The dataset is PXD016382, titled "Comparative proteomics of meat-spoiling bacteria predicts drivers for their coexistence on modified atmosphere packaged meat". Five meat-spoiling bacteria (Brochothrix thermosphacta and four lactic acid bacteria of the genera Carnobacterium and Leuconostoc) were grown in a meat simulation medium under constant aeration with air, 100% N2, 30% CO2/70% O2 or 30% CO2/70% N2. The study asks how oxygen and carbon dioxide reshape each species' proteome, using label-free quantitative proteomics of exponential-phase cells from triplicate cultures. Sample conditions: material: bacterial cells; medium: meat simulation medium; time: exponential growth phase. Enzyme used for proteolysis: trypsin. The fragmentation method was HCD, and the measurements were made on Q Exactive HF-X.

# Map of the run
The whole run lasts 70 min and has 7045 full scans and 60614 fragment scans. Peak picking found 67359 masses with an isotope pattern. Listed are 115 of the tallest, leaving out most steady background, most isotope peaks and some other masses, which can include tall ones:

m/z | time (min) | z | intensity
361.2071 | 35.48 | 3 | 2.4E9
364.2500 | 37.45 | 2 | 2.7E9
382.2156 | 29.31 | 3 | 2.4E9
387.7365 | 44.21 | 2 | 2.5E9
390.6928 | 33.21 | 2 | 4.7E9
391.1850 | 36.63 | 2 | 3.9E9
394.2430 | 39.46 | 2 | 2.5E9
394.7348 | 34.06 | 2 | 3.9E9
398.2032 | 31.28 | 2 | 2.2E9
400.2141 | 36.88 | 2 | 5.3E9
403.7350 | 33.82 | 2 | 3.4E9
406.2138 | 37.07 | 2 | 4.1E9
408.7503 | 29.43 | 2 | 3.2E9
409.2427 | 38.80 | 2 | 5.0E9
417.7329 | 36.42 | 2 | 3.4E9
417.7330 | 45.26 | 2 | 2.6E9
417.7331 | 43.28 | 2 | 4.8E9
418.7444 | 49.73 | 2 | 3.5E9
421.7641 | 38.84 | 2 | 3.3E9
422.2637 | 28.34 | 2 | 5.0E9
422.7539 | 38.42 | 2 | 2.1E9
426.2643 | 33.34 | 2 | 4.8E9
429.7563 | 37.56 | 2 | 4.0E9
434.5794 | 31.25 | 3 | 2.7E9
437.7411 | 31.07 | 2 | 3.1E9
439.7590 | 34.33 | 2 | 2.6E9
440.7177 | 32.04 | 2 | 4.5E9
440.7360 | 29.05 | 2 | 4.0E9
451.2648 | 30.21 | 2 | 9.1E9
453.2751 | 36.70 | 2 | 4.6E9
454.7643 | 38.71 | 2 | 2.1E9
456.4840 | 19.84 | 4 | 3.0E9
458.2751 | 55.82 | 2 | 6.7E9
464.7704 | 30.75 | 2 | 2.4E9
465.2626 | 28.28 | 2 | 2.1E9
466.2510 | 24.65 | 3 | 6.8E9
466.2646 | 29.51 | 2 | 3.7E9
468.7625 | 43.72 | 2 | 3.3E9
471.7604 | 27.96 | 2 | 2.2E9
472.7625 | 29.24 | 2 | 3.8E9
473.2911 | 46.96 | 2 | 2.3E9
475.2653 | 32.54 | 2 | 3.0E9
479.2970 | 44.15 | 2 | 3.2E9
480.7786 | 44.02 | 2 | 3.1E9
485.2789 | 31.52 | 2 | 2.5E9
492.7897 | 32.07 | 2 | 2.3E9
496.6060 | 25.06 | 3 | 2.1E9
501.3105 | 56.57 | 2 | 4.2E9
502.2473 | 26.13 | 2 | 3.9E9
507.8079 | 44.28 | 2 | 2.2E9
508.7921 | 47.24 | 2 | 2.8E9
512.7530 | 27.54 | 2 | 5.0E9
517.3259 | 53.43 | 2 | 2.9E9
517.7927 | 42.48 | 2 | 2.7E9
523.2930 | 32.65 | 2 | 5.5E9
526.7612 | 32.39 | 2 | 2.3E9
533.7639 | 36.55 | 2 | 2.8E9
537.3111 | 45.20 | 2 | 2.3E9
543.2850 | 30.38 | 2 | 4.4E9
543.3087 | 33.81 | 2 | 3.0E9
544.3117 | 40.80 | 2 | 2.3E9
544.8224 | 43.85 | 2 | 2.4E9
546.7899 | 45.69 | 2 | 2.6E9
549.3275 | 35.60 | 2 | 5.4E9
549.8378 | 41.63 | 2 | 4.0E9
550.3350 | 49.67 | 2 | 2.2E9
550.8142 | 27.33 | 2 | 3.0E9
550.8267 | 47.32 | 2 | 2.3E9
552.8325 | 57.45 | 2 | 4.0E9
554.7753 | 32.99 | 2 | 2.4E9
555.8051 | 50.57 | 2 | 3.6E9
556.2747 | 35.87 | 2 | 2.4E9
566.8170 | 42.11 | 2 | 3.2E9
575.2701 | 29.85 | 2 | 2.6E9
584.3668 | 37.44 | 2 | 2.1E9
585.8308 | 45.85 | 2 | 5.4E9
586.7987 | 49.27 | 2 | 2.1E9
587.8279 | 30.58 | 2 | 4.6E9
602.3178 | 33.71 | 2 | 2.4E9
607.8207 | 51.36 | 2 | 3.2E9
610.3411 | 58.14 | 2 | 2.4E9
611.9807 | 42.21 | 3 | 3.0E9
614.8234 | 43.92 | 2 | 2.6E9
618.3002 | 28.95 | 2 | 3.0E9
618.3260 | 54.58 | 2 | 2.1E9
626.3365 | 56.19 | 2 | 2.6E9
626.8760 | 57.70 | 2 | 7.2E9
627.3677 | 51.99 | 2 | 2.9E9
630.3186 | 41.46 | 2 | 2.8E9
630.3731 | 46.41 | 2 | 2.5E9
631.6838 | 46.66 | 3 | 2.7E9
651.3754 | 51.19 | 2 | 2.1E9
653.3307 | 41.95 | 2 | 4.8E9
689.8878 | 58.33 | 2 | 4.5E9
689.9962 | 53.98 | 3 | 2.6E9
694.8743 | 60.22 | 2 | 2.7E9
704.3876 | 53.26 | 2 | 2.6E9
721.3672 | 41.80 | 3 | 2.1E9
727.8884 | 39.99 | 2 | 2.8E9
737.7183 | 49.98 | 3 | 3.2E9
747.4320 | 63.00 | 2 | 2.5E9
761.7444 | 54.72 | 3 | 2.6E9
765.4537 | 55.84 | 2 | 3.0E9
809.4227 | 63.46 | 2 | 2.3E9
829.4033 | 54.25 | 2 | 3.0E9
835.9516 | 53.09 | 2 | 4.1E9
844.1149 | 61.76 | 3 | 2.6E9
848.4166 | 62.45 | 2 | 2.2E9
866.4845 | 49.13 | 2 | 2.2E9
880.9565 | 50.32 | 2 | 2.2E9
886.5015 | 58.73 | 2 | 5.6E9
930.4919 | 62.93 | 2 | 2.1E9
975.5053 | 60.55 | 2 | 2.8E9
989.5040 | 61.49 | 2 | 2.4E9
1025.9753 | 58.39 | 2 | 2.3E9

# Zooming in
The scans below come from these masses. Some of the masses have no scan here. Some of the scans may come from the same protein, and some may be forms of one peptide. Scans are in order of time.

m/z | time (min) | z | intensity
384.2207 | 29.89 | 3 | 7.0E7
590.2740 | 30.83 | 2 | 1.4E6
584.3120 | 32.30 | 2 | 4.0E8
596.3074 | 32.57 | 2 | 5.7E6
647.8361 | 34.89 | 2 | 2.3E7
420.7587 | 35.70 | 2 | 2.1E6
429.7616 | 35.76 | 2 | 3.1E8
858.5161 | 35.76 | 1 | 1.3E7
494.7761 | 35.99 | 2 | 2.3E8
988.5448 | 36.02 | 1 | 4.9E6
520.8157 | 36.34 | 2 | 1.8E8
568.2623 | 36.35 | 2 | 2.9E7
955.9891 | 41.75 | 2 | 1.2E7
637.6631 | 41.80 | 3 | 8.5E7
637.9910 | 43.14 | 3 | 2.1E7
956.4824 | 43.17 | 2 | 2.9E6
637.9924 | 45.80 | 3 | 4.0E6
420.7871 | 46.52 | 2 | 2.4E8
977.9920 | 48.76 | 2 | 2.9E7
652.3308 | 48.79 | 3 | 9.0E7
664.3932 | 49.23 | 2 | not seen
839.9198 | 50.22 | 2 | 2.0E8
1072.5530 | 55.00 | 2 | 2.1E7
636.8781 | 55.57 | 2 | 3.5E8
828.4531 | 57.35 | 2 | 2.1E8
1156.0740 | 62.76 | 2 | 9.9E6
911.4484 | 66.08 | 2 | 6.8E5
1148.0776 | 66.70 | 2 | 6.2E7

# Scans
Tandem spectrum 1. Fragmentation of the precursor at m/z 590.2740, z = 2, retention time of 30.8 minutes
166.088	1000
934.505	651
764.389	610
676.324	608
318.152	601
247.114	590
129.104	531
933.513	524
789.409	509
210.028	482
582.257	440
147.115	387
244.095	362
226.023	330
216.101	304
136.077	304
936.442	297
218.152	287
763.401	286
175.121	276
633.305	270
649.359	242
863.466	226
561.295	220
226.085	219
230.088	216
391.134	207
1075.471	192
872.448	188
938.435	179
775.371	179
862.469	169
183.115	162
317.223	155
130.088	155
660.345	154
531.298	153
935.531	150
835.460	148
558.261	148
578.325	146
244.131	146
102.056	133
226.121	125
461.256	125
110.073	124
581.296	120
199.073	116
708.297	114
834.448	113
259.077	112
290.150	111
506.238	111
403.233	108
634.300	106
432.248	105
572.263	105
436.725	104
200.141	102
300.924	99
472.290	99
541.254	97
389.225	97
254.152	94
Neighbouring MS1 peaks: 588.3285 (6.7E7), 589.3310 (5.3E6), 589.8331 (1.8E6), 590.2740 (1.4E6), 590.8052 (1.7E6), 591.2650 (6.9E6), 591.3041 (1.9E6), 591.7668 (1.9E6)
Matches: {"NEM[Oxidation]IDEDVAK": "near certain"}
Source protein: DNA-directed RNA polymerase subunit beta' (rpoC, A0A9Q3SUC4)
Fragment ions: 147.115 -> y1; 218.152 -> y2; 317.223 -> y3; 432.248 -> y4; 561.295 -> y5; 676.324 -> y6; 789.409 -> y7; 936.442 -> y8; 244.095 -> b2; 391.134 -> b3; 129.104 -> y1-18; 130.088 -> y1-17; 200.141 -> y2-18; 872.448 -> y8-64; 226.085 -> b2-18; 216.101 -> a2; 102.056 -> imm. E
Likely co-fragmented peptide: QDYDEQIDR, charge 2, m/z 591.26; its peaks: 175.121 -> y1; 290.150 -> y2; 403.233 -> y3; 531.298 -> y4; 775.371 -> y6; 938.435 -> y7

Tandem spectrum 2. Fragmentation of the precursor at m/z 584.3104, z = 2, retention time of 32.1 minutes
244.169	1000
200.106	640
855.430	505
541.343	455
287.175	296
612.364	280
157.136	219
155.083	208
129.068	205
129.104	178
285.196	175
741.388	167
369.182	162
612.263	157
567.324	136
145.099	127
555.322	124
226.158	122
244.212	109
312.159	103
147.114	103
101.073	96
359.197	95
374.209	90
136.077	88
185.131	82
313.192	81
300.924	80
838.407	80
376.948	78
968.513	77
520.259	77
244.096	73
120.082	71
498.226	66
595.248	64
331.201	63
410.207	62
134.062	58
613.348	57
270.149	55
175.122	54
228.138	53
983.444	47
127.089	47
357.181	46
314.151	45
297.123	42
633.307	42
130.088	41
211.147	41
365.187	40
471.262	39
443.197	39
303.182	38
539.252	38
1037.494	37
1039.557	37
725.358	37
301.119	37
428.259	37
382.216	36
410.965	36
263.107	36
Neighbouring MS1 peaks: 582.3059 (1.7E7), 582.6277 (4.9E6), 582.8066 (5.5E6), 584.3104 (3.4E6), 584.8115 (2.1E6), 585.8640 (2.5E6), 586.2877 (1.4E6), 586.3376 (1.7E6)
Matches: {"GAAINEGPVDPK": "near certain"}
Source protein: DNA-directed RNA polymerase subunit beta' (rpoC, A0A9Q3SUC4)
Fragment ions: 147.114 -> y1; 244.169 -> y2; 359.197 -> y3; 555.322 -> y5; 741.388 -> y7; 855.430 -> y8; 968.513 -> y9; 1039.557 -> y10; 129.068 -> b2; 200.106 -> b3; 313.192 -> b4; 129.104 -> y1-18; 130.088 -> y1-17; 226.158 -> y2-18; 838.407 -> y8-17; 410.207 -> b5-17; 539.252 -> b6-17; 101.073 -> a2; 285.196 -> a4; 127.089 -> GP-28 internal; 155.083 -> GP internal; 157.136 -> AI-28 internal; 185.131 -> AI internal; 228.138 -> IN internal; 244.096 -> NE internal; 301.119 -> NEG internal; 312.159 -> PVD internal; 357.181 -> INE internal; 369.182 -> GPVD internal

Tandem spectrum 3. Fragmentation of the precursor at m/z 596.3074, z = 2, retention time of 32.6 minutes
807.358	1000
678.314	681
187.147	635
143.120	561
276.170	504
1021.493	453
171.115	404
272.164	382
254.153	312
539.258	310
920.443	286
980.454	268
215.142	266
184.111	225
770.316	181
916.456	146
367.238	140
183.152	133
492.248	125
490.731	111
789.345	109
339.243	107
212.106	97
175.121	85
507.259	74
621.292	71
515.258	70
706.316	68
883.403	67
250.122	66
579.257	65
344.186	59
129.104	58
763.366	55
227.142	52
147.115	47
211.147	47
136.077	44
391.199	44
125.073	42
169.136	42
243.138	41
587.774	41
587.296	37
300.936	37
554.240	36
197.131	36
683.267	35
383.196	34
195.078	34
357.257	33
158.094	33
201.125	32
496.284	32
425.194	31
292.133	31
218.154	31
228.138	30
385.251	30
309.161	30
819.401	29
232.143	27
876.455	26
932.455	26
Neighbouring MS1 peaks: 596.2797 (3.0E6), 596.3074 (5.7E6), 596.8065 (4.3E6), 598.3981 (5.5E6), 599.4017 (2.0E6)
Matches: {"AVTIEGETDTR": "near certain"}
Source protein: DNA-directed RNA polymerase subunit beta' (rpoC, A0A9Q3SUC4)
Fragment ions: 175.121 -> y1; 276.170 -> y2; 391.199 -> y3; 492.248 -> y4; 621.292 -> y5; 678.314 -> y6; 807.358 -> y7; 920.443 -> y8; 1021.493 -> y9; 171.115 -> b2; 272.164 -> b3; 385.251 -> b4; 158.094 -> y1-17; 789.345 -> y7-18; 254.153 -> b3-18; 367.238 -> b4-18; 496.284 -> b5-18; 143.120 -> a2; 357.257 -> a4; 587.296 -> precursor-18(2+); 187.147 -> TI-28 internal; 197.131 -> TI-18 internal; 201.125 -> VT internal; 215.142 -> TI internal; 243.138 -> IE internal; 344.186 -> TIE internal
Likely co-fragmented peptide: NPPISEEM[Oxidation]MK, charge 2, m/z 596.28; its peaks: 147.115 -> y1; 212.106 -> b2; 309.161 -> b3; 425.194 -> y3; 554.240 -> y4; 770.316 -> y6; 883.403 -> y7; 980.454 -> y8

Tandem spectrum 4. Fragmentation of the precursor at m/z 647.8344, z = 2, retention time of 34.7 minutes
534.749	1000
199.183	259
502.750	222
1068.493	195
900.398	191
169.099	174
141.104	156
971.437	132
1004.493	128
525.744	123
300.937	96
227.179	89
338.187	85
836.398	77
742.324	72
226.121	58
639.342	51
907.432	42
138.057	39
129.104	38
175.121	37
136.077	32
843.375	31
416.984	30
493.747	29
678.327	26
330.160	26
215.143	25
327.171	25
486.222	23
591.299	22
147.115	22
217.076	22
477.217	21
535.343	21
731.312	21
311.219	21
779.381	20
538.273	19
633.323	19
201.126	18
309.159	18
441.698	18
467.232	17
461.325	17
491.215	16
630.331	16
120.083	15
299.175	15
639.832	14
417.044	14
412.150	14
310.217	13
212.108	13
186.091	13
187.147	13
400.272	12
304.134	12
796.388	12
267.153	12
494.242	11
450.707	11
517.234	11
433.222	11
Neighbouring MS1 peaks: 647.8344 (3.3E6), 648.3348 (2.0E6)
Matches: {"IIPAGTGM[Oxidation]AEYR": "near certain"}
Source protein: DNA-directed RNA polymerase subunit beta' (rpoC, A0A9Q3SUC4)
Fragment ions: 175.121 -> y1; 338.187 -> y2; 467.232 -> y3; 538.273 -> y4; 742.324 -> y6; 843.375 -> y7; 900.398 -> y8; 450.707 -> y8(2+); 971.437 -> y9; 486.222 -> y9(2+); 1068.493 -> y10; 534.749 -> y10(2+); 227.179 -> b2; 678.327 -> y6-64; 779.381 -> y7-64; 836.398 -> y8-64; 441.698 -> y8-18(2+); 907.432 -> y9-64; 477.217 -> y9-18(2+); 1004.493 -> y10-64; 502.750 -> y10-64(2+); 525.744 -> y10-18(2+); 199.183 -> a2; 141.104 -> PA-28 internal; 169.099 -> PA internal; 226.121 -> PAG internal; 327.171 -> PAGT internal; 136.077 -> imm. Y

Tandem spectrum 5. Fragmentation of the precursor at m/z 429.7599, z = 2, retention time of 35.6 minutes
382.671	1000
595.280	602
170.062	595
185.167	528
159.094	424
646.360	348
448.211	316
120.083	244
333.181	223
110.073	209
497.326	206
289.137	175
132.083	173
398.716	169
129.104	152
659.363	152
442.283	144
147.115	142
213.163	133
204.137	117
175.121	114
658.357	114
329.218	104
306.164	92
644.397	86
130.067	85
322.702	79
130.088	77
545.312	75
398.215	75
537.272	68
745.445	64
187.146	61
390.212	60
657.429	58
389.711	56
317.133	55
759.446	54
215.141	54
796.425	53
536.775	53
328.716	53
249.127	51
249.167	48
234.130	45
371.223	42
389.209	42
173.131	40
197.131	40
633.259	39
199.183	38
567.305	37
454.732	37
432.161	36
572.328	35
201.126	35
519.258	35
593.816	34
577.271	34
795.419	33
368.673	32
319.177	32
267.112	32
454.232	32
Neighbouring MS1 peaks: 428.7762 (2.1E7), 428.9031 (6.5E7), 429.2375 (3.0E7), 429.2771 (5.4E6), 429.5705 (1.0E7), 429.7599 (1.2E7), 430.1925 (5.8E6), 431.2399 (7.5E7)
Matches: {"VLTDAAIR": "very likely"}
Source protein: DNA-directed RNA polymerase subunit beta' (rpoC, A0A9Q3SUC4)
Fragment ions: 175.121 -> y1; 545.312 -> y5; 646.360 -> y6; 759.446 -> y7; 213.163 -> b2; 371.223 -> y7-18(2+); 185.167 -> a2

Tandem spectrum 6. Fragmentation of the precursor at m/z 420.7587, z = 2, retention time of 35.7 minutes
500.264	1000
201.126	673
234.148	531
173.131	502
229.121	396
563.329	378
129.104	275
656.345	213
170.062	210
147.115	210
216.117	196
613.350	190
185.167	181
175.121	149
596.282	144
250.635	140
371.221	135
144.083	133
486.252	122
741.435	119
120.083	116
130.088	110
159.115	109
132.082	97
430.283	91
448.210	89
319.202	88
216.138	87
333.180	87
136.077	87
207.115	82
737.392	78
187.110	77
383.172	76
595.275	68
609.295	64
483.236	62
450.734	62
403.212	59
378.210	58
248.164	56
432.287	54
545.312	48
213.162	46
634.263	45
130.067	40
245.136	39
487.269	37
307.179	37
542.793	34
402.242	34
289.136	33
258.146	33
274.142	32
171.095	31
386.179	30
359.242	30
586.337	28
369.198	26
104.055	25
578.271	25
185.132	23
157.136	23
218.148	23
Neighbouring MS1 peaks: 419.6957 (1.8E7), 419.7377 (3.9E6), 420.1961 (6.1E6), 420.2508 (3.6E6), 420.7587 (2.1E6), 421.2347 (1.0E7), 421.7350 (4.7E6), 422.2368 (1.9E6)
Matches: {"VLT[Dehydrated]DAAIR": "toss-up"}
Source protein: DNA-directed RNA polymerase subunit beta' (rpoC, A0A9Q3SUC4), if the peptide is right
Fragment ions: 175.121 -> y1; 359.242 -> y3; 430.283 -> y4; 545.312 -> y5; 741.435 -> y7; 371.221 -> y7(2+); 213.162 -> b2; 185.167 -> a2

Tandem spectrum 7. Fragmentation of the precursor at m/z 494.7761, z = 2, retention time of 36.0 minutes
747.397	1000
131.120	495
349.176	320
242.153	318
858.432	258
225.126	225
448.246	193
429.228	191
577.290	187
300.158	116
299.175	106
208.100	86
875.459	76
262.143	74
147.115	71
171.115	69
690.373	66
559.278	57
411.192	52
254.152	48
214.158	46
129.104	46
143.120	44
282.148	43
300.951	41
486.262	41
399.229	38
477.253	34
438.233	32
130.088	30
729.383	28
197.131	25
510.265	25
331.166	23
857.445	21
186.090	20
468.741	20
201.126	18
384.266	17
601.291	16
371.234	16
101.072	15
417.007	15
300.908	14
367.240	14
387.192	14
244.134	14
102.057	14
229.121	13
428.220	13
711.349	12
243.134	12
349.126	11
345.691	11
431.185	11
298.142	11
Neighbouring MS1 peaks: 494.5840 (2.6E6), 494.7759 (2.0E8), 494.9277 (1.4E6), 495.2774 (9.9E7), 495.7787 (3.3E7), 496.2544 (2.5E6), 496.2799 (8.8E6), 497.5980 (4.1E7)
Matches: {"LQGIEVSDK": "near certain"}
Source protein: DNA-directed RNA polymerase subunit beta' (rpoC, A0A9Q3SUC4)
Fragment ions: 147.115 -> y1; 262.143 -> y2; 349.176 -> y3; 448.246 -> y4; 577.290 -> y5; 690.373 -> y6; 345.691 -> y6(2+); 747.397 -> y7; 875.459 -> y8; 438.233 -> y8(2+); 242.153 -> b2; 299.175 -> b3; 129.104 -> y1-18; 130.088 -> y1-17; 244.134 -> y2-18; 331.166 -> y3-18; 559.278 -> y5-18; 729.383 -> y7-18; 857.445 -> y8-18; 858.432 -> y8-17; 429.228 -> y8-18(2+); 225.126 -> b2-17; 282.148 -> b3-17; 214.158 -> a2; 486.262 -> precursor-17(2+); 143.120 -> GI-28 internal; 171.115 -> GI internal; 186.090 -> QG internal; 201.126 -> EV-28 internal; 229.121 -> EV internal; 300.158 -> GIE internal; 399.229 -> GIEV internal; 428.220 -> QGIE internal; 431.185 -> EVSD internal; 101.072 -> imm. Q; 102.057 -> imm. E

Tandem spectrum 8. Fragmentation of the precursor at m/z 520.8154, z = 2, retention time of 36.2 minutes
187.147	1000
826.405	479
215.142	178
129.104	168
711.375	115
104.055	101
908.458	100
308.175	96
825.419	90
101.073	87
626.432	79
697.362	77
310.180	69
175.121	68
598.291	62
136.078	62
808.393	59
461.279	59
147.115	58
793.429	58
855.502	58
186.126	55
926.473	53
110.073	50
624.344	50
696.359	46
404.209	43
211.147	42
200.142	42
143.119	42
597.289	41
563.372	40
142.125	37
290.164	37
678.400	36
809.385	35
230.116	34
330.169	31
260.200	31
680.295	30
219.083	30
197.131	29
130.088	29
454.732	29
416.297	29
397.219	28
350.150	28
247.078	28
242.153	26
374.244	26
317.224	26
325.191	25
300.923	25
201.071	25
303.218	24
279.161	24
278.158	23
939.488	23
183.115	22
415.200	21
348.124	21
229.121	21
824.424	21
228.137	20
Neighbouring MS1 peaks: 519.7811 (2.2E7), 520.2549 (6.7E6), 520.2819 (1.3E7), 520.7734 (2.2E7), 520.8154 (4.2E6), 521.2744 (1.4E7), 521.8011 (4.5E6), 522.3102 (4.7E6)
Matches: {"GKNDPLVGLK": "very likely"}
Source protein: DNA-directed RNA polymerase subunit beta' (rpoC, A0A9Q3SUC4)
Fragment ions: 147.115 -> y1; 260.200 -> y2; 317.224 -> y3; 416.297 -> y4; 626.432 -> y6; 855.502 -> y8; 186.126 -> b2; 415.200 -> b4; 129.104 -> y1-18; 130.088 -> y1-17
Likely co-fragmented peptide: TLDSYSNLK, charge 2, m/z 520.78; its peaks: 215.142 -> b2; 330.169 -> b3; 374.244 -> y3; 461.279 -> y4; 624.344 -> y5; 711.375 -> y6; 826.405 -> y7; 939.488 -> y8

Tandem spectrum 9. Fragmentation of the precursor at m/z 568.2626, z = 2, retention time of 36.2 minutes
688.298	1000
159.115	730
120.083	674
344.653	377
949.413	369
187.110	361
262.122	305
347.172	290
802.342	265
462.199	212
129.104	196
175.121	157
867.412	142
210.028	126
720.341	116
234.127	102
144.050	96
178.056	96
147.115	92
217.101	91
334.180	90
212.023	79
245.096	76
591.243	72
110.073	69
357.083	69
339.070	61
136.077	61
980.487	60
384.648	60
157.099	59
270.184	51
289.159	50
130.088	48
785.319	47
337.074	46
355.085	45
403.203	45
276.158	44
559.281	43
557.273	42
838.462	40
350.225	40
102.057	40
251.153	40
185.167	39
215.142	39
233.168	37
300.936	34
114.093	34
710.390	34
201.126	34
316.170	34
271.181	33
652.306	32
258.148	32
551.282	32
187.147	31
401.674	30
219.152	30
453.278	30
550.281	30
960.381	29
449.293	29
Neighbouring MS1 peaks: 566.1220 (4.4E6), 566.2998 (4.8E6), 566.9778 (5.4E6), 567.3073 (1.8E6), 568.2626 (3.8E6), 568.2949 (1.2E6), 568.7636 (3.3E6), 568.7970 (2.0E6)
Matches: {"SVFNPEN[Deamidated]GDR": "near certain"}
Source protein: DNA-directed RNA polymerase subunit beta' (rpoC, A0A9Q3SUC4)
Fragment ions: 175.121 -> y1; 347.172 -> y3; 462.199 -> y4; 591.243 -> y5; 688.298 -> y6; 344.653 -> y6(2+); 802.342 -> y7; 401.674 -> y7(2+); 949.413 -> y8; 187.110 -> b2; 334.180 -> b3; 785.319 -> y7-17; 316.170 -> b3-18; 159.115 -> a2; 234.127 -> FN-28 internal; 262.122 -> FN internal; 102.057 -> imm. E; 120.083 -> imm. F

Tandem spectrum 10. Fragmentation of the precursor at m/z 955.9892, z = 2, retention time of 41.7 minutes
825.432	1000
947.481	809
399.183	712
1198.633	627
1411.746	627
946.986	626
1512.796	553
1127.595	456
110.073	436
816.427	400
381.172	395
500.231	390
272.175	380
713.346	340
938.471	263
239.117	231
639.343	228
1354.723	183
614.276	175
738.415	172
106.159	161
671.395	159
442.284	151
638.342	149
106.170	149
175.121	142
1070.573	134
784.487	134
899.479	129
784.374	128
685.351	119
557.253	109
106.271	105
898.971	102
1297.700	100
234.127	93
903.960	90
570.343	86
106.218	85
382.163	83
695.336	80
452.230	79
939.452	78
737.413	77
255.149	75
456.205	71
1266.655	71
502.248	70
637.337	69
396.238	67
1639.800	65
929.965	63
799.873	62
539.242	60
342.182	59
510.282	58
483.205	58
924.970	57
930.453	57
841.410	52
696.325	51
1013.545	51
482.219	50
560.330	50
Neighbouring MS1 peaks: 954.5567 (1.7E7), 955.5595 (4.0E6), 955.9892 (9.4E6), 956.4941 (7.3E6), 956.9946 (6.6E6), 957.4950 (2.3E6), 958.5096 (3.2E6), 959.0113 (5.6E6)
Matches: {"NFHTGGVAGGNDITQGLPR": "near certain"}
Source protein: DNA-directed RNA polymerase subunit beta' (rpoC, A0A9Q3SUC4)
Fragment ions: 175.121 -> y1; 272.175 -> y2; 442.284 -> y4; 570.343 -> y5; 671.395 -> y6; 1013.545 -> y9; 1070.573 -> y10; 1127.595 -> y11; 1198.633 -> y12; 1297.700 -> y13; 1354.723 -> y14; 1411.746 -> y15; 1512.796 -> y16; 825.432 -> y17(2+); 898.971 -> y18(2+); 399.183 -> b3; 500.231 -> b4; 557.253 -> b5; 614.276 -> b6; 713.346 -> b7; 841.410 -> b9; 1639.800 -> b17; 255.149 -> y2-17; 816.427 -> y17-18(2+); 381.172 -> b3-18; 482.219 -> b4-18; 483.205 -> b4-17; 539.242 -> b5-18; 695.336 -> b7-18; 696.325 -> b7-17; 234.127 -> a2; 685.351 -> a7; 946.986 -> precursor-18(2+); 947.481 -> precursor-17(2+); 239.117 -> HT internal; 110.073 -> imm. H; 899.479 -> y18(2+)+i

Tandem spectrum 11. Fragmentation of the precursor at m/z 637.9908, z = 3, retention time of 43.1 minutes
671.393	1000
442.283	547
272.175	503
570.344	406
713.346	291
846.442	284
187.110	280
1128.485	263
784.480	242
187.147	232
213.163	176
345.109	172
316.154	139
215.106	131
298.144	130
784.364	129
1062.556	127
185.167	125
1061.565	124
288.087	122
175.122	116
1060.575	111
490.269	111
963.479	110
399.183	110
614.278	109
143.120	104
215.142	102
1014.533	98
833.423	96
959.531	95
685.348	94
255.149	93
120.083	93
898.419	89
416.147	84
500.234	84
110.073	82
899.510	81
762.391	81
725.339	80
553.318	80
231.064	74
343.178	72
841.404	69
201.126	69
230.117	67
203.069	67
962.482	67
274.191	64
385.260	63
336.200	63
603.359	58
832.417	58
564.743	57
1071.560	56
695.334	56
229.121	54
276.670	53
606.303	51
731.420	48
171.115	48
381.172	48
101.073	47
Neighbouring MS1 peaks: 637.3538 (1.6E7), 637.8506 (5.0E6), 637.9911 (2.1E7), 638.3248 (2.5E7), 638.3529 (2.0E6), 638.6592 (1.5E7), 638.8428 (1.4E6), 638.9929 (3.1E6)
Relative to scan 10, this peptide measures about 0.99 Da heavier. Shared peaks include scan 10's b6, b7, b9, y1, y2, y4, y5 and y6. Shifted by that mass: scan 10's y9 to 1014.533, y10 to 1071.560.
Matches: {"NFHTGGVAGGN[Deamidated]DITQGLPR": "near certain"}
Source protein: DNA-directed RNA polymerase subunit beta' (rpoC, A0A9Q3SUC4)
Fragment ions: 175.122 -> y1; 272.175 -> y2; 385.260 -> y3; 442.283 -> y4; 570.344 -> y5; 671.393 -> y6; 336.200 -> y6(2+); 784.480 -> y7; 899.510 -> y8; 1014.533 -> y9; 1071.560 -> y10; 399.183 -> b3; 500.234 -> b4; 614.278 -> b6; 713.346 -> b7; 841.404 -> b9; 898.419 -> b10; 1128.485 -> b12; 564.743 -> b12(2+); 255.149 -> y2-17; 553.318 -> y5-17; 381.172 -> b3-18; 695.334 -> b7-18; 685.348 -> a7; 143.120 -> VA-28 internal; 171.115 -> VA internal; 187.147 -> IT-28 internal; 201.126 -> DI-28 internal; 203.069 -> N[Deamidated]D-28 internal; 215.142 -> IT internal; 229.121 -> DI internal; 230.117 -> TQ internal; 231.064 -> N[Deamidated]D internal; 288.087 -> GN[Deamidated]D internal; 345.109 -> GGN[Deamidated]D internal; 101.073 -> imm. Q; 110.073 -> imm. H; 120.083 -> imm. F

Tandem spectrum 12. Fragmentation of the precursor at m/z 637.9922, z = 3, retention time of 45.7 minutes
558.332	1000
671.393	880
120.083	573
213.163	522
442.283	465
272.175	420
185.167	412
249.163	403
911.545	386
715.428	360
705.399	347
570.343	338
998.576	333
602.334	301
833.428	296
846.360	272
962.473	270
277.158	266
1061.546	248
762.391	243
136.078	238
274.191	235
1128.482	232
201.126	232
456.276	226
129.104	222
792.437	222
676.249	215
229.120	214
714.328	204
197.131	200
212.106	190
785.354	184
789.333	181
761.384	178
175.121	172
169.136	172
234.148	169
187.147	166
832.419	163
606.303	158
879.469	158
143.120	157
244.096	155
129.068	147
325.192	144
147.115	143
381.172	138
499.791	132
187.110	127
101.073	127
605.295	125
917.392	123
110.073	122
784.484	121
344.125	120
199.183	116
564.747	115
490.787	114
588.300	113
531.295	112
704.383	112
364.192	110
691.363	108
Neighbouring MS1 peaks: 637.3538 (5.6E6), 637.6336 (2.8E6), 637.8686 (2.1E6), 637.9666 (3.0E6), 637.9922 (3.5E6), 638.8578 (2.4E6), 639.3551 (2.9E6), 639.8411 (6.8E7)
Same precursor as scan 11, but 3 min later. A modification may sit on another residue here, which would move the fragments between the two sites. The peaks in common include scan 11's b12, b12(2+), y1, y2, y4, y5, y6 and y7.
Matches: {"N[Deamidated]FHTGGVAGGNDITQGLPR": "likely"}
Source protein: DNA-directed RNA polymerase subunit beta' (rpoC, A0A9Q3SUC4), if the peptide is right
Fragment ions: 175.121 -> y1; 272.175 -> y2; 442.283 -> y4; 570.343 -> y5; 671.393 -> y6; 784.484 -> y7; 714.328 -> b7; 1128.482 -> b12; 564.747 -> b12(2+); 277.158 -> y5-17(2+); 344.125 -> GGND internal; 101.073 -> imm. Q; 110.073 -> imm. H; 120.083 -> imm. F

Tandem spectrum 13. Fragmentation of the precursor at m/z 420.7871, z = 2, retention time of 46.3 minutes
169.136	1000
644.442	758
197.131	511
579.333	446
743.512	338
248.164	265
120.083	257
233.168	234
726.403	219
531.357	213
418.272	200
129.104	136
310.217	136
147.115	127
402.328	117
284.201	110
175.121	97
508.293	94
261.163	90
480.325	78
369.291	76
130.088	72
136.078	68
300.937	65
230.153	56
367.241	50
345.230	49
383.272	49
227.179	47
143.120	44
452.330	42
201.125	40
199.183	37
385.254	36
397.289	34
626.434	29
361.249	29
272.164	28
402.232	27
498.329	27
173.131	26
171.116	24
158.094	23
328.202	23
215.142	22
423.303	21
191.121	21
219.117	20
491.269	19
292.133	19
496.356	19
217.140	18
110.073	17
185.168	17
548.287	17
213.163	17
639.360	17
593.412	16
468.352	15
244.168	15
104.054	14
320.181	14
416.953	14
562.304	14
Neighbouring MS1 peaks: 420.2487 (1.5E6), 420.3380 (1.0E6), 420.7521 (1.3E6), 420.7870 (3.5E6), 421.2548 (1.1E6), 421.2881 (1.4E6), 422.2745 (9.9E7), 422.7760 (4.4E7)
Matches: {"PVLLGITK": "near certain"}
Source protein: DNA-directed RNA polymerase subunit beta' (rpoC, A0A9Q3SUC4)
Fragment ions: 147.115 -> y1; 248.164 -> y2; 361.249 -> y3; 418.272 -> y4; 531.357 -> y5; 644.442 -> y6; 743.512 -> y7; 197.131 -> b2; 310.217 -> b3; 423.303 -> b4; 480.325 -> b5; 593.412 -> b6; 129.104 -> y1-18; 130.088 -> y1-17; 230.153 -> y2-18; 201.125 -> y4-17(2+); 626.434 -> y6-18; 169.136 -> a2; 452.330 -> a5; 143.120 -> LG-28 internal; 171.116 -> LG internal; 185.168 -> VL-28 internal; 199.183 -> LL-28 internal; 213.163 -> VL internal; 215.142 -> IT internal; 227.179 -> LL internal; 272.164 -> GIT internal; 284.201 -> LLG internal; 383.272 -> VLLG internal; 397.289 -> LLGI internal

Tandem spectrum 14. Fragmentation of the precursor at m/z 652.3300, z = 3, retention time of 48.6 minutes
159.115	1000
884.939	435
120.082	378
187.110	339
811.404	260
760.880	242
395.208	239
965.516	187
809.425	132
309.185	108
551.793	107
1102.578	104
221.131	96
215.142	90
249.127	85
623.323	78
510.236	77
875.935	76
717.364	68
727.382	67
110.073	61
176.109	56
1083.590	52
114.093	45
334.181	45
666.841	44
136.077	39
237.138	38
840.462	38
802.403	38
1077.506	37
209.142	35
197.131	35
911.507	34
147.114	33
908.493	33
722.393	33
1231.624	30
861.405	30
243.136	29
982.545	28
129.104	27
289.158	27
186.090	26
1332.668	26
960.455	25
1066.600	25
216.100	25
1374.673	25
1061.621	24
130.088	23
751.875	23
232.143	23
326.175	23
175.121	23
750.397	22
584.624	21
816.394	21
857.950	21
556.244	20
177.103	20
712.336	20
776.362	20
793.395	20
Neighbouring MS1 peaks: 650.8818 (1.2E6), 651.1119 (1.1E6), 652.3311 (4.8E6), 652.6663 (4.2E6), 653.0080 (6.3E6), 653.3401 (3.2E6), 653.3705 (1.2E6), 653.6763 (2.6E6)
Matches: {"SVFTSTTEHGVSVLDYGR": "near certain"}
Source protein: DNA-directed RNA polymerase subunit beta' (rpoC, A0A9Q3SUC4)
Fragment ions: 175.121 -> y1; 232.143 -> y2; 395.208 -> y3; 510.236 -> y4; 623.323 -> y5; 722.393 -> y6; 809.425 -> y7; 908.493 -> y8; 965.516 -> y9; 1102.578 -> y10; 551.793 -> y10(2+); 1231.624 -> y11; 666.841 -> y12(2+); 717.364 -> y13(2+); 760.880 -> y14(2+); 811.404 -> y15(2+); 884.939 -> y16(2+); 187.110 -> b2; 334.181 -> b3; 1332.668 -> b13; 751.875 -> y14-18(2+); 802.403 -> y15-18(2+); 875.935 -> y16-18(2+); 159.115 -> a2; 221.131 -> FT-28 internal; 249.127 -> FT internal; 110.073 -> imm. H; 120.082 -> imm. F; 136.077 -> imm. Y
Likely co-fragmented peptide: ELTNDSTITAAIGSHIADK, charge 3, m/z 653.01; its peaks: 147.114 -> y1; 243.136 -> b2; 727.382 -> y7; 840.462 -> y8; 911.507 -> y9; 982.545 -> y10; 1083.590 -> y11

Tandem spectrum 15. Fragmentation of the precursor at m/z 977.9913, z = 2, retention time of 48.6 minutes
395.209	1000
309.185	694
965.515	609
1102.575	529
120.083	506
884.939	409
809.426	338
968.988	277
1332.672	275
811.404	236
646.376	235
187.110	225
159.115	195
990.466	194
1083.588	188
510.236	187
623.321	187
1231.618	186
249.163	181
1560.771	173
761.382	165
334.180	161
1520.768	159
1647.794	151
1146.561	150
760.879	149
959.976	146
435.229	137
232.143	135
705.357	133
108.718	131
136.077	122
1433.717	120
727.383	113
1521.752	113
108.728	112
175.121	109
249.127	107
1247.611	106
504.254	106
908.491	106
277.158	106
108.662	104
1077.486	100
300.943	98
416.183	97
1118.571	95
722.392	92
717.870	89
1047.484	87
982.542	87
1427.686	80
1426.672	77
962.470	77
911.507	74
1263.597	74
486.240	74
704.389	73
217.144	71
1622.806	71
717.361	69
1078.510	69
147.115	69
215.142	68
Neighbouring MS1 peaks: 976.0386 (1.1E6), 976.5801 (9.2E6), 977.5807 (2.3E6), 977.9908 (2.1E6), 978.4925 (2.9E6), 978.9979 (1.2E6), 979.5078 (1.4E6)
Same neutral mass as scan 14, at another charge and at about the same time. Shared peaks include scan 14's y8, y9, y10, y11, y13(2+), y14(2+), y15(2+) and y16(2+).
Matches: {"SVFTSTTEHGVSVLDYGR": "near certain"}
Source protein: DNA-directed RNA polymerase subunit beta' (rpoC, A0A9Q3SUC4)
Fragment ions: 175.121 -> y1; 232.143 -> y2; 395.209 -> y3; 510.236 -> y4; 623.321 -> y5; 722.392 -> y6; 809.426 -> y7; 908.491 -> y8; 965.515 -> y9; 1102.575 -> y10; 1231.618 -> y11; 1332.672 -> y12; 1433.717 -> y13; 717.361 -> y13(2+); 760.879 -> y14(2+); 811.404 -> y15(2+); 884.939 -> y16(2+); 187.110 -> b2; 334.180 -> b3; 435.229 -> b4; 990.466 -> b9; 1047.484 -> b10; 1146.561 -> b11; 1560.771 -> b15; 504.254 -> b5-18; 159.115 -> a2; 962.470 -> a9; 968.988 -> precursor-18(2+); 249.127 -> FT internal; 120.083 -> imm. F; 136.077 -> imm. Y; 761.382 -> y14(2+)+i

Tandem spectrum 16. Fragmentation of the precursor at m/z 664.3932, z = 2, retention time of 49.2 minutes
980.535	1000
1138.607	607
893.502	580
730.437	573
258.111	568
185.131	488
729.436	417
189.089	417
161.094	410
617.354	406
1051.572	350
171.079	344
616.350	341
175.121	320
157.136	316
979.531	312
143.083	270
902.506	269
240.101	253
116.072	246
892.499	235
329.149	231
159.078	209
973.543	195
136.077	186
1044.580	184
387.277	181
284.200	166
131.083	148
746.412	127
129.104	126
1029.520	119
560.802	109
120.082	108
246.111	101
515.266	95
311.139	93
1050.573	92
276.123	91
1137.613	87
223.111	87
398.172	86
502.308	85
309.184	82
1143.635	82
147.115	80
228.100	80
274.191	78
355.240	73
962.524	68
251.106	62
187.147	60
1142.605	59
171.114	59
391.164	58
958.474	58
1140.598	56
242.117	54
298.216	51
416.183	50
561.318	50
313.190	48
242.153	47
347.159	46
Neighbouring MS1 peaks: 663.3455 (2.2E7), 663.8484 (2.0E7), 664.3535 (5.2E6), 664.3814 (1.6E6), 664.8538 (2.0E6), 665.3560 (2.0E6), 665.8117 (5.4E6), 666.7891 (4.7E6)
Matches: {"AIVAAGVEEVTIR": "near certain"}
Source protein: DNA-directed RNA polymerase subunit beta' (rpoC, A0A9Q3SUC4)
Fragment ions: 175.121 -> y1; 746.412 -> y6; 902.506 -> y8; 973.543 -> y9; 1044.580 -> y10; 185.131 -> b2; 284.200 -> b3; 355.240 -> b4; 157.136 -> a2; 242.153 -> VAA internal

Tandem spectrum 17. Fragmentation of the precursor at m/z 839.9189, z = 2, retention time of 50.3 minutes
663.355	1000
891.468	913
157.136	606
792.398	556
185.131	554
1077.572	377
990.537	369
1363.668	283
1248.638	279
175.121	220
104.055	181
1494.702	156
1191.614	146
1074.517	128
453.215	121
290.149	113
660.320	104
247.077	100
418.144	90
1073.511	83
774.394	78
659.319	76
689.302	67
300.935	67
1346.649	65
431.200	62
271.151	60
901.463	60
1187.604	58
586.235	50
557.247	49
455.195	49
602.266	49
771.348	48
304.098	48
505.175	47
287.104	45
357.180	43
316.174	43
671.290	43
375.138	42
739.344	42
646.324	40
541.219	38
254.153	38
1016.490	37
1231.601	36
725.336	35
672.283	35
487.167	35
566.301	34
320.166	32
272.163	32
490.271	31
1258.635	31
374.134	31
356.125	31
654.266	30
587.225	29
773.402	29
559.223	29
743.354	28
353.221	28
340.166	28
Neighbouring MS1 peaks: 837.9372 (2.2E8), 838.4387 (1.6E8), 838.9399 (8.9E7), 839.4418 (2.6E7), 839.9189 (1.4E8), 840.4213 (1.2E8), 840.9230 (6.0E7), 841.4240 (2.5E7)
Matches: {"AIMDGNSVVEPLYDR": "near certain"}
Source protein: DNA-directed RNA polymerase subunit beta' (rpoC, A0A9Q3SUC4)
Fragment ions: 175.121 -> y1; 290.149 -> y2; 453.215 -> y3; 566.301 -> y4; 663.355 -> y5; 792.398 -> y6; 891.468 -> y7; 990.537 -> y8; 1077.572 -> y9; 1191.614 -> y10; 1248.638 -> y11; 1363.668 -> y12; 1494.702 -> y13; 185.131 -> b2; 316.174 -> b3; 431.200 -> b4; 602.266 -> b6; 689.302 -> b7; 1016.490 -> b10; 646.324 -> y5-17; 774.394 -> y6-18; 1231.601 -> y11-17; 1346.649 -> y12-17; 739.344 -> y13-17(2+); 671.290 -> b7-18; 771.348 -> b8-17; 157.136 -> a2; 247.077 -> MD internal; 287.104 -> DGN internal; 304.098 -> MDG internal; 374.134 -> DGNS internal; 418.144 -> MDGN internal; 104.055 -> imm. M

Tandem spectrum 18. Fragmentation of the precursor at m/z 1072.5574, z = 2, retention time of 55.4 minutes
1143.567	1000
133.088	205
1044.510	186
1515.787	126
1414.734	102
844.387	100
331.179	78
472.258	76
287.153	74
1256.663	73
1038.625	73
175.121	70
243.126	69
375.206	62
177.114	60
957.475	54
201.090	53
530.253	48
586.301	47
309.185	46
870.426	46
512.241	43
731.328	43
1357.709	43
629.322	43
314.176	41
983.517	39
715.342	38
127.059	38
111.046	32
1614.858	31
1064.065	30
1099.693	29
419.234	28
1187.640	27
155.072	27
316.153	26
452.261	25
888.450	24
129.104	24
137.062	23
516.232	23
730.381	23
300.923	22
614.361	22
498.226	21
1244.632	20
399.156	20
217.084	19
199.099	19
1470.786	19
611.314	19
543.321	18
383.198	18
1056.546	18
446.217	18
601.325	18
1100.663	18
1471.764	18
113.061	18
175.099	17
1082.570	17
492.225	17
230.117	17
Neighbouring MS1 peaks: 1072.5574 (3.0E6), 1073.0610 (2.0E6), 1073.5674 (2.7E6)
Matches: {"AEISEVTGTIVSIEENPAER": "near certain"}
Source protein: DNA-directed RNA polymerase subunit beta' (rpoC, A0A9Q3SUC4)
Fragment ions: 175.121 -> y1; 375.206 -> y3; 472.258 -> y4; 586.301 -> y5; 715.342 -> y6; 844.387 -> y7; 957.475 -> y8; 1044.510 -> y9; 1256.663 -> y11; 1357.709 -> y12; 1414.734 -> y13; 1515.787 -> y14; 1614.858 -> y15; 201.090 -> b2; 314.176 -> b3; 530.253 -> b5; 629.322 -> b6; 888.450 -> b9; 1187.640 -> b12; 383.198 -> b4-18; 512.241 -> b5-18; 611.314 -> b6-18; 870.426 -> b9-18; 983.517 -> b10-18; 601.325 -> a6; 217.084 -> SE internal; 316.153 -> SEV internal

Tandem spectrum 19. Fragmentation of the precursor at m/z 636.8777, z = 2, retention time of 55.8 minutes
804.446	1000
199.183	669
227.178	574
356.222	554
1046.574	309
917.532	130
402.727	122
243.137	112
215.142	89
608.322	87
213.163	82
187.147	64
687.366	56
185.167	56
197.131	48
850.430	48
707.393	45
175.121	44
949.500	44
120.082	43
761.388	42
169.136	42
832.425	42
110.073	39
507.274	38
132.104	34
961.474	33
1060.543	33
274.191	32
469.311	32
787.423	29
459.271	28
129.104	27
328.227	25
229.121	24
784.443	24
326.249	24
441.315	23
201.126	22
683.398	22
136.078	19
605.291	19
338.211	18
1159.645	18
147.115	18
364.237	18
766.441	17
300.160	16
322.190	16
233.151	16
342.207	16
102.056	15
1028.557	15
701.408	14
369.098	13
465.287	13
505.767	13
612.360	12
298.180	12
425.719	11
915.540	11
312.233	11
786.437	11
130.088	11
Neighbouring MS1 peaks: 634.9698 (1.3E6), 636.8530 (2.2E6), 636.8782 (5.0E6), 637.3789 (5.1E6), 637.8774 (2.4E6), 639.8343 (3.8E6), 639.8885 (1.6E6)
Matches: {"IIELPVTANFR": "near certain"}
Source protein: DNA-directed RNA polymerase subunit beta' (rpoC, A0A9Q3SUC4)
Fragment ions: 175.121 -> y1; 322.190 -> y2; 507.274 -> y4; 608.322 -> y5; 707.393 -> y6; 804.446 -> y7; 402.727 -> y7(2+); 917.532 -> y8; 459.271 -> y8(2+); 1046.574 -> y9; 227.178 -> b2; 356.222 -> b3; 469.311 -> b4; 786.437 -> y7-18; 787.423 -> y7-17; 1028.557 -> y9-18; 338.211 -> b3-18; 199.183 -> a2; 328.227 -> a3; 441.315 -> a4; 169.136 -> PV-28 internal; 197.131 -> PV internal; 201.126 -> VT internal; 215.142 -> IE-28 internal; 243.137 -> IE internal; 298.180 -> PVT internal; 102.056 -> imm. E; 120.082 -> imm. F

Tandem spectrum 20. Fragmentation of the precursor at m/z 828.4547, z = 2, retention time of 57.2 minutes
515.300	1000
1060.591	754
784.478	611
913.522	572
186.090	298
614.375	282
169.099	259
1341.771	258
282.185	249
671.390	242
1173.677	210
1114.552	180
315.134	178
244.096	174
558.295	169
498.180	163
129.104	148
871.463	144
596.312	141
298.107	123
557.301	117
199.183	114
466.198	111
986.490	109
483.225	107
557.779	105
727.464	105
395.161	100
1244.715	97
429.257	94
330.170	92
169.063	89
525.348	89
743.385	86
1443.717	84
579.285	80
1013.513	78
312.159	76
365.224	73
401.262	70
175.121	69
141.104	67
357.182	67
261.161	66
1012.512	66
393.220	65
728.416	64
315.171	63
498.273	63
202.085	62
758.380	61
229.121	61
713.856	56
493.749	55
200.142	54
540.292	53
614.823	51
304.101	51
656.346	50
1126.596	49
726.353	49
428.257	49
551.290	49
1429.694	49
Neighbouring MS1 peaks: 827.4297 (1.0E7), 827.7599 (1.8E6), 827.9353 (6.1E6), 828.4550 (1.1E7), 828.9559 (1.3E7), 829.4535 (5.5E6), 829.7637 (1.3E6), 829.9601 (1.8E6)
Matches: {"ANEPALFEGLVPATAR": "near certain"}
Source protein: DNA-directed RNA polymerase subunit beta' (rpoC, A0A9Q3SUC4)
Fragment ions: 175.121 -> y1; 515.300 -> y5; 614.375 -> y6; 784.478 -> y8; 913.522 -> y9; 1060.591 -> y10; 1173.677 -> y11; 1244.715 -> y12; 1341.771 -> y13; 671.390 -> y13(2+); 186.090 -> b2; 315.134 -> b3; 483.225 -> b5; 596.312 -> b6; 743.385 -> b7; 498.273 -> y5-17; 169.063 -> b2-17; 298.107 -> b3-17; 395.161 -> b4-17; 466.198 -> b5-17; 579.285 -> b6-17; 726.353 -> b7-17; 141.104 -> PA-28 internal; 169.099 -> PA internal; 244.096 -> NE internal; 261.161 -> LF internal; 282.185 -> PAL internal; 429.257 -> PALF internal; 558.295 -> PALFE internal

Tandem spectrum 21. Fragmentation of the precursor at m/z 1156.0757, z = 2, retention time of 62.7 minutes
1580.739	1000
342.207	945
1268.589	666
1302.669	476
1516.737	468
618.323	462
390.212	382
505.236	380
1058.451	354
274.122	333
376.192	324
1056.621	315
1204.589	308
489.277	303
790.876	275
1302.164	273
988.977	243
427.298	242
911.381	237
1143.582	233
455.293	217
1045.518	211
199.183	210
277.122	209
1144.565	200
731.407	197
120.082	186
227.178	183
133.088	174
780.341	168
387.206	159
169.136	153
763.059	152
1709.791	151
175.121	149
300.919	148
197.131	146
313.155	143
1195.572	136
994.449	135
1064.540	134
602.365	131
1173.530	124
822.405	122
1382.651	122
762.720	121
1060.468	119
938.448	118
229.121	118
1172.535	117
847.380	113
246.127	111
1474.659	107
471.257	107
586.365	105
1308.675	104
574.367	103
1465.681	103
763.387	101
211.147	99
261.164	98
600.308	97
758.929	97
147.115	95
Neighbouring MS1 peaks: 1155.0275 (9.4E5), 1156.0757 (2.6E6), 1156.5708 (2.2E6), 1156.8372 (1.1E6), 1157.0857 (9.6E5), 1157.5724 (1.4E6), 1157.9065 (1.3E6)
Matches: {"LIDLFEPTNPIFMM[Oxidation]QDSGAR": "very likely"}
Source protein: DNA-directed RNA polymerase subunit beta' (rpoC, A0A9Q3SUC4)
Fragment ions: 175.121 -> y1; 390.212 -> y4; 780.341 -> y7; 911.381 -> y8; 1058.451 -> y9; 1268.589 -> y11; 1580.739 -> y14; 790.876 -> y14(2+); 1709.791 -> y15; 227.178 -> b2; 342.207 -> b3; 455.293 -> b4; 602.365 -> b5; 731.407 -> b6; 847.380 -> y8-64; 994.449 -> y9-64; 1204.589 -> y11-64; 1465.681 -> y13-18; 1516.737 -> y14-64; 199.183 -> a2; 427.298 -> a4; 574.367 -> a5; 211.147 -> PI internal; 229.121 -> ID internal; 261.164 -> LF internal; 277.122 -> FE internal; 313.155 -> PTN internal; 376.192 -> DLF internal; 489.277 -> IDLF internal; 505.236 -> DLFE internal; 120.082 -> imm. F

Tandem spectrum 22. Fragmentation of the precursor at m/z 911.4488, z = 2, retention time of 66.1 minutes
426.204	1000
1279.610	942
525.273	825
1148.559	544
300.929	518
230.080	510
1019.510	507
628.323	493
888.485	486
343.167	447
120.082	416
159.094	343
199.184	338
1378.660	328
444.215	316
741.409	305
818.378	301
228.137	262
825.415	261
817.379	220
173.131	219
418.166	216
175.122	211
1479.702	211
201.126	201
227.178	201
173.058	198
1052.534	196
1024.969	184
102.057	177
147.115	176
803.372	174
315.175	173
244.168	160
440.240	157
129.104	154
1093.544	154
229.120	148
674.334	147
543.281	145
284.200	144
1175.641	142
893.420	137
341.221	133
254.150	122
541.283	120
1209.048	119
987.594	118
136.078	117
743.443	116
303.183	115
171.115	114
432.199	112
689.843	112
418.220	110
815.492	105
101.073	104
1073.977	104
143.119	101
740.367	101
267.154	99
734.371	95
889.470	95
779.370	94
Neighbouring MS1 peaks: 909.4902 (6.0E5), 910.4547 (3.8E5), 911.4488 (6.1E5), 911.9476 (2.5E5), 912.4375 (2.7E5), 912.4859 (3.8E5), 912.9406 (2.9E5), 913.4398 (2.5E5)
Matches: {"[Carbamyl]-EGLTVMEMFISTHGAR": "very likely"}
Source protein: DNA-directed RNA polymerase subunit beta' (rpoC, A0A9Q3SUC4)
Fragment ions: 175.122 -> y1; 303.183 -> y3; 440.240 -> y4; 541.283 -> y5; 628.323 -> y6; 741.409 -> y7; 888.485 -> y8; 1019.510 -> y9; 1148.559 -> y10; 1279.610 -> y11; 1378.660 -> y12; 689.843 -> y12(2+); 1479.702 -> y13; 740.367 -> y13(2+); 825.415 -> y15(2+); 173.058 -> b1; 230.080 -> b2; 343.167 -> b3; 444.215 -> b4; 543.281 -> b5; 674.334 -> b6; 803.372 -> b7; 426.204 -> b4-18; 525.273 -> b5-18; 315.175 -> a3; 143.119 -> GL-28 internal; 171.115 -> GL internal; 173.131 -> TV-28 internal; 201.126 -> TV internal; 102.057 -> imm. E; 120.082 -> imm. F

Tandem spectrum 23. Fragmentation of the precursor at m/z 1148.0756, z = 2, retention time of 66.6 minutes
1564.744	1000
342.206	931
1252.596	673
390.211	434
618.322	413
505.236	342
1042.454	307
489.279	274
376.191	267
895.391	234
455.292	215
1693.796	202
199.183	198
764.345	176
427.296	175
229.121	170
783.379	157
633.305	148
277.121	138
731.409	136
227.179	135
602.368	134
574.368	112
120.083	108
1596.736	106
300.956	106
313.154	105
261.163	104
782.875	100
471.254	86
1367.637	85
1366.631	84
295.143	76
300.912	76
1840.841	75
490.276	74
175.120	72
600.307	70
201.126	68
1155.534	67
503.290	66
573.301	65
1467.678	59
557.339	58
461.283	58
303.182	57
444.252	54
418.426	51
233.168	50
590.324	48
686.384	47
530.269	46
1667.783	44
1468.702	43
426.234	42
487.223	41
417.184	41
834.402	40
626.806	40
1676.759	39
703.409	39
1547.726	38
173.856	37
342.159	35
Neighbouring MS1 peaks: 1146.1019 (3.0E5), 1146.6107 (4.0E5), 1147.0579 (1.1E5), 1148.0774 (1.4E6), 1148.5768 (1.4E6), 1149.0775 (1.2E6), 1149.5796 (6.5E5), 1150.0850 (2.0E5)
Compared with scan 21, the neutral mass is about 16.00 Da lighter. The peaks in common include that scan's b2, b3, b4, b5, b6, y1 and y4. Shifted by that mass: scan 21's y7 to 764.345, y8 to 895.391, y9 to 1042.454, y11 to 1252.596, y14 to 1564.744.
Matches: {"LIDLFEPTNPIFMMQDSGAR": "near certain"}
Source protein: DNA-directed RNA polymerase subunit beta' (rpoC, A0A9Q3SUC4)
Fragment ions: 175.120 -> y1; 303.182 -> y3; 390.211 -> y4; 505.236 -> y5; 633.305 -> y6; 764.345 -> y7; 895.391 -> y8; 1042.454 -> y9; 1155.534 -> y10; 1252.596 -> y11; 626.806 -> y11(2+); 1366.631 -> y12; 1467.678 -> y13; 1564.744 -> y14; 782.875 -> y14(2+); 1693.796 -> y15; 1840.841 -> y16; 227.179 -> b2; 342.206 -> b3; 455.292 -> b4; 602.368 -> b5; 731.409 -> b6; 487.223 -> y5-18; 1547.726 -> y14-17; 1676.759 -> y15-17; 199.183 -> a2; 427.296 -> a4; 574.368 -> a5; 703.409 -> a6; 201.126 -> ID-28 internal; 229.121 -> ID internal; 233.168 -> LF-28 internal; 261.163 -> LF internal; 277.121 -> FE internal; 295.143 -> PTN-18 internal; 313.154 -> PTN internal; 376.191 -> DLF internal; 489.279 -> IDLF internal; 120.083 -> imm. F; 783.379 -> y14(2+)+i; 1367.637 -> y12+i

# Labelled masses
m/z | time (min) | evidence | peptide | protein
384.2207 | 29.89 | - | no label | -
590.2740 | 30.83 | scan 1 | NEM[Oxidation]IDEDVAK | rpoC
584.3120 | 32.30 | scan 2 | GAAINEGPVDPK | rpoC
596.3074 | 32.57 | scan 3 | AVTIEGETDTR | rpoC
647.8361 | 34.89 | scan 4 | IIPAGTGM[Oxidation]AEYR | rpoC
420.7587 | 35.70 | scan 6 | VLT[Dehydrated]DAAIR (only a guess) | rpoC, if the peptide is right
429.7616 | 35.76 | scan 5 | VLTDAAIR | rpoC
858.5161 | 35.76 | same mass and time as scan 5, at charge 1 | VLTDAAIR | rpoC
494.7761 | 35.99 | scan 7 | LQGIEVSDK | rpoC
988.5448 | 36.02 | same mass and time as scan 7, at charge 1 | LQGIEVSDK | rpoC
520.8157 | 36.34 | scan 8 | GKNDPLVGLK | rpoC
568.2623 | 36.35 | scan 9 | SVFNPEN[Deamidated]GDR | rpoC
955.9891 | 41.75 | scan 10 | NFHTGGVAGGNDITQGLPR | rpoC
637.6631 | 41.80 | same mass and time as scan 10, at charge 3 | NFHTGGVAGGNDITQGLPR | rpoC
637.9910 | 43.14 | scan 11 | NFHTGGVAGGN[Deamidated]DITQGLPR | rpoC
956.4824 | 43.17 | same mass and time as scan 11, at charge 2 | NFHTGGVAGGN[Deamidated]DITQGLPR | rpoC
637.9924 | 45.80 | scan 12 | N[Deamidated]FHTGGVAGGNDITQGLPR (uncertain) | rpoC, if the peptide is right
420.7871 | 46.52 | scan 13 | PVLLGITK | rpoC
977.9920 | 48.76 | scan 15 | SVFTSTTEHGVSVLDYGR | rpoC
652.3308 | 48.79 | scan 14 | SVFTSTTEHGVSVLDYGR | rpoC
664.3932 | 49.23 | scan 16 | AIVAAGVEEVTIR | rpoC
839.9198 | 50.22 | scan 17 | AIMDGNSVVEPLYDR | rpoC
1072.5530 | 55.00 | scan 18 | AEISEVTGTIVSIEENPAER | rpoC
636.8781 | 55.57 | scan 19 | IIELPVTANFR | rpoC
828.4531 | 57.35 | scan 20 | ANEPALFEGLVPATAR | rpoC
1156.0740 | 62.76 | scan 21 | LIDLFEPTNPIFMM[Oxidation]QDSGAR | rpoC
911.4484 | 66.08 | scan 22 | [Carbamyl]-EGLTVMEMFISTHGAR | rpoC
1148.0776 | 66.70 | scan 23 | LIDLFEPTNPIFMMQDSGAR | rpoC

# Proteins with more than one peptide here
- Scans 1, 2, 3, 4, 5, 7, 8, 9, 10, 11, 13, 14, 15, 16, 17, 18, 19, 20, 21, 22 and 23: 18 peptides of DNA-directed RNA polymerase subunit beta' (rpoC, A0A9Q3SUC4). These scans cover residues 717-736, 759-785, 829-843, 852-861, 866-906, 939-957, 971-990, 993-1003, 1024-1035, 1060-1068, 1105-1128, 1148-1165 and 1173-1184 of its 1220 residues. Scans 6 and 12 may belong here too.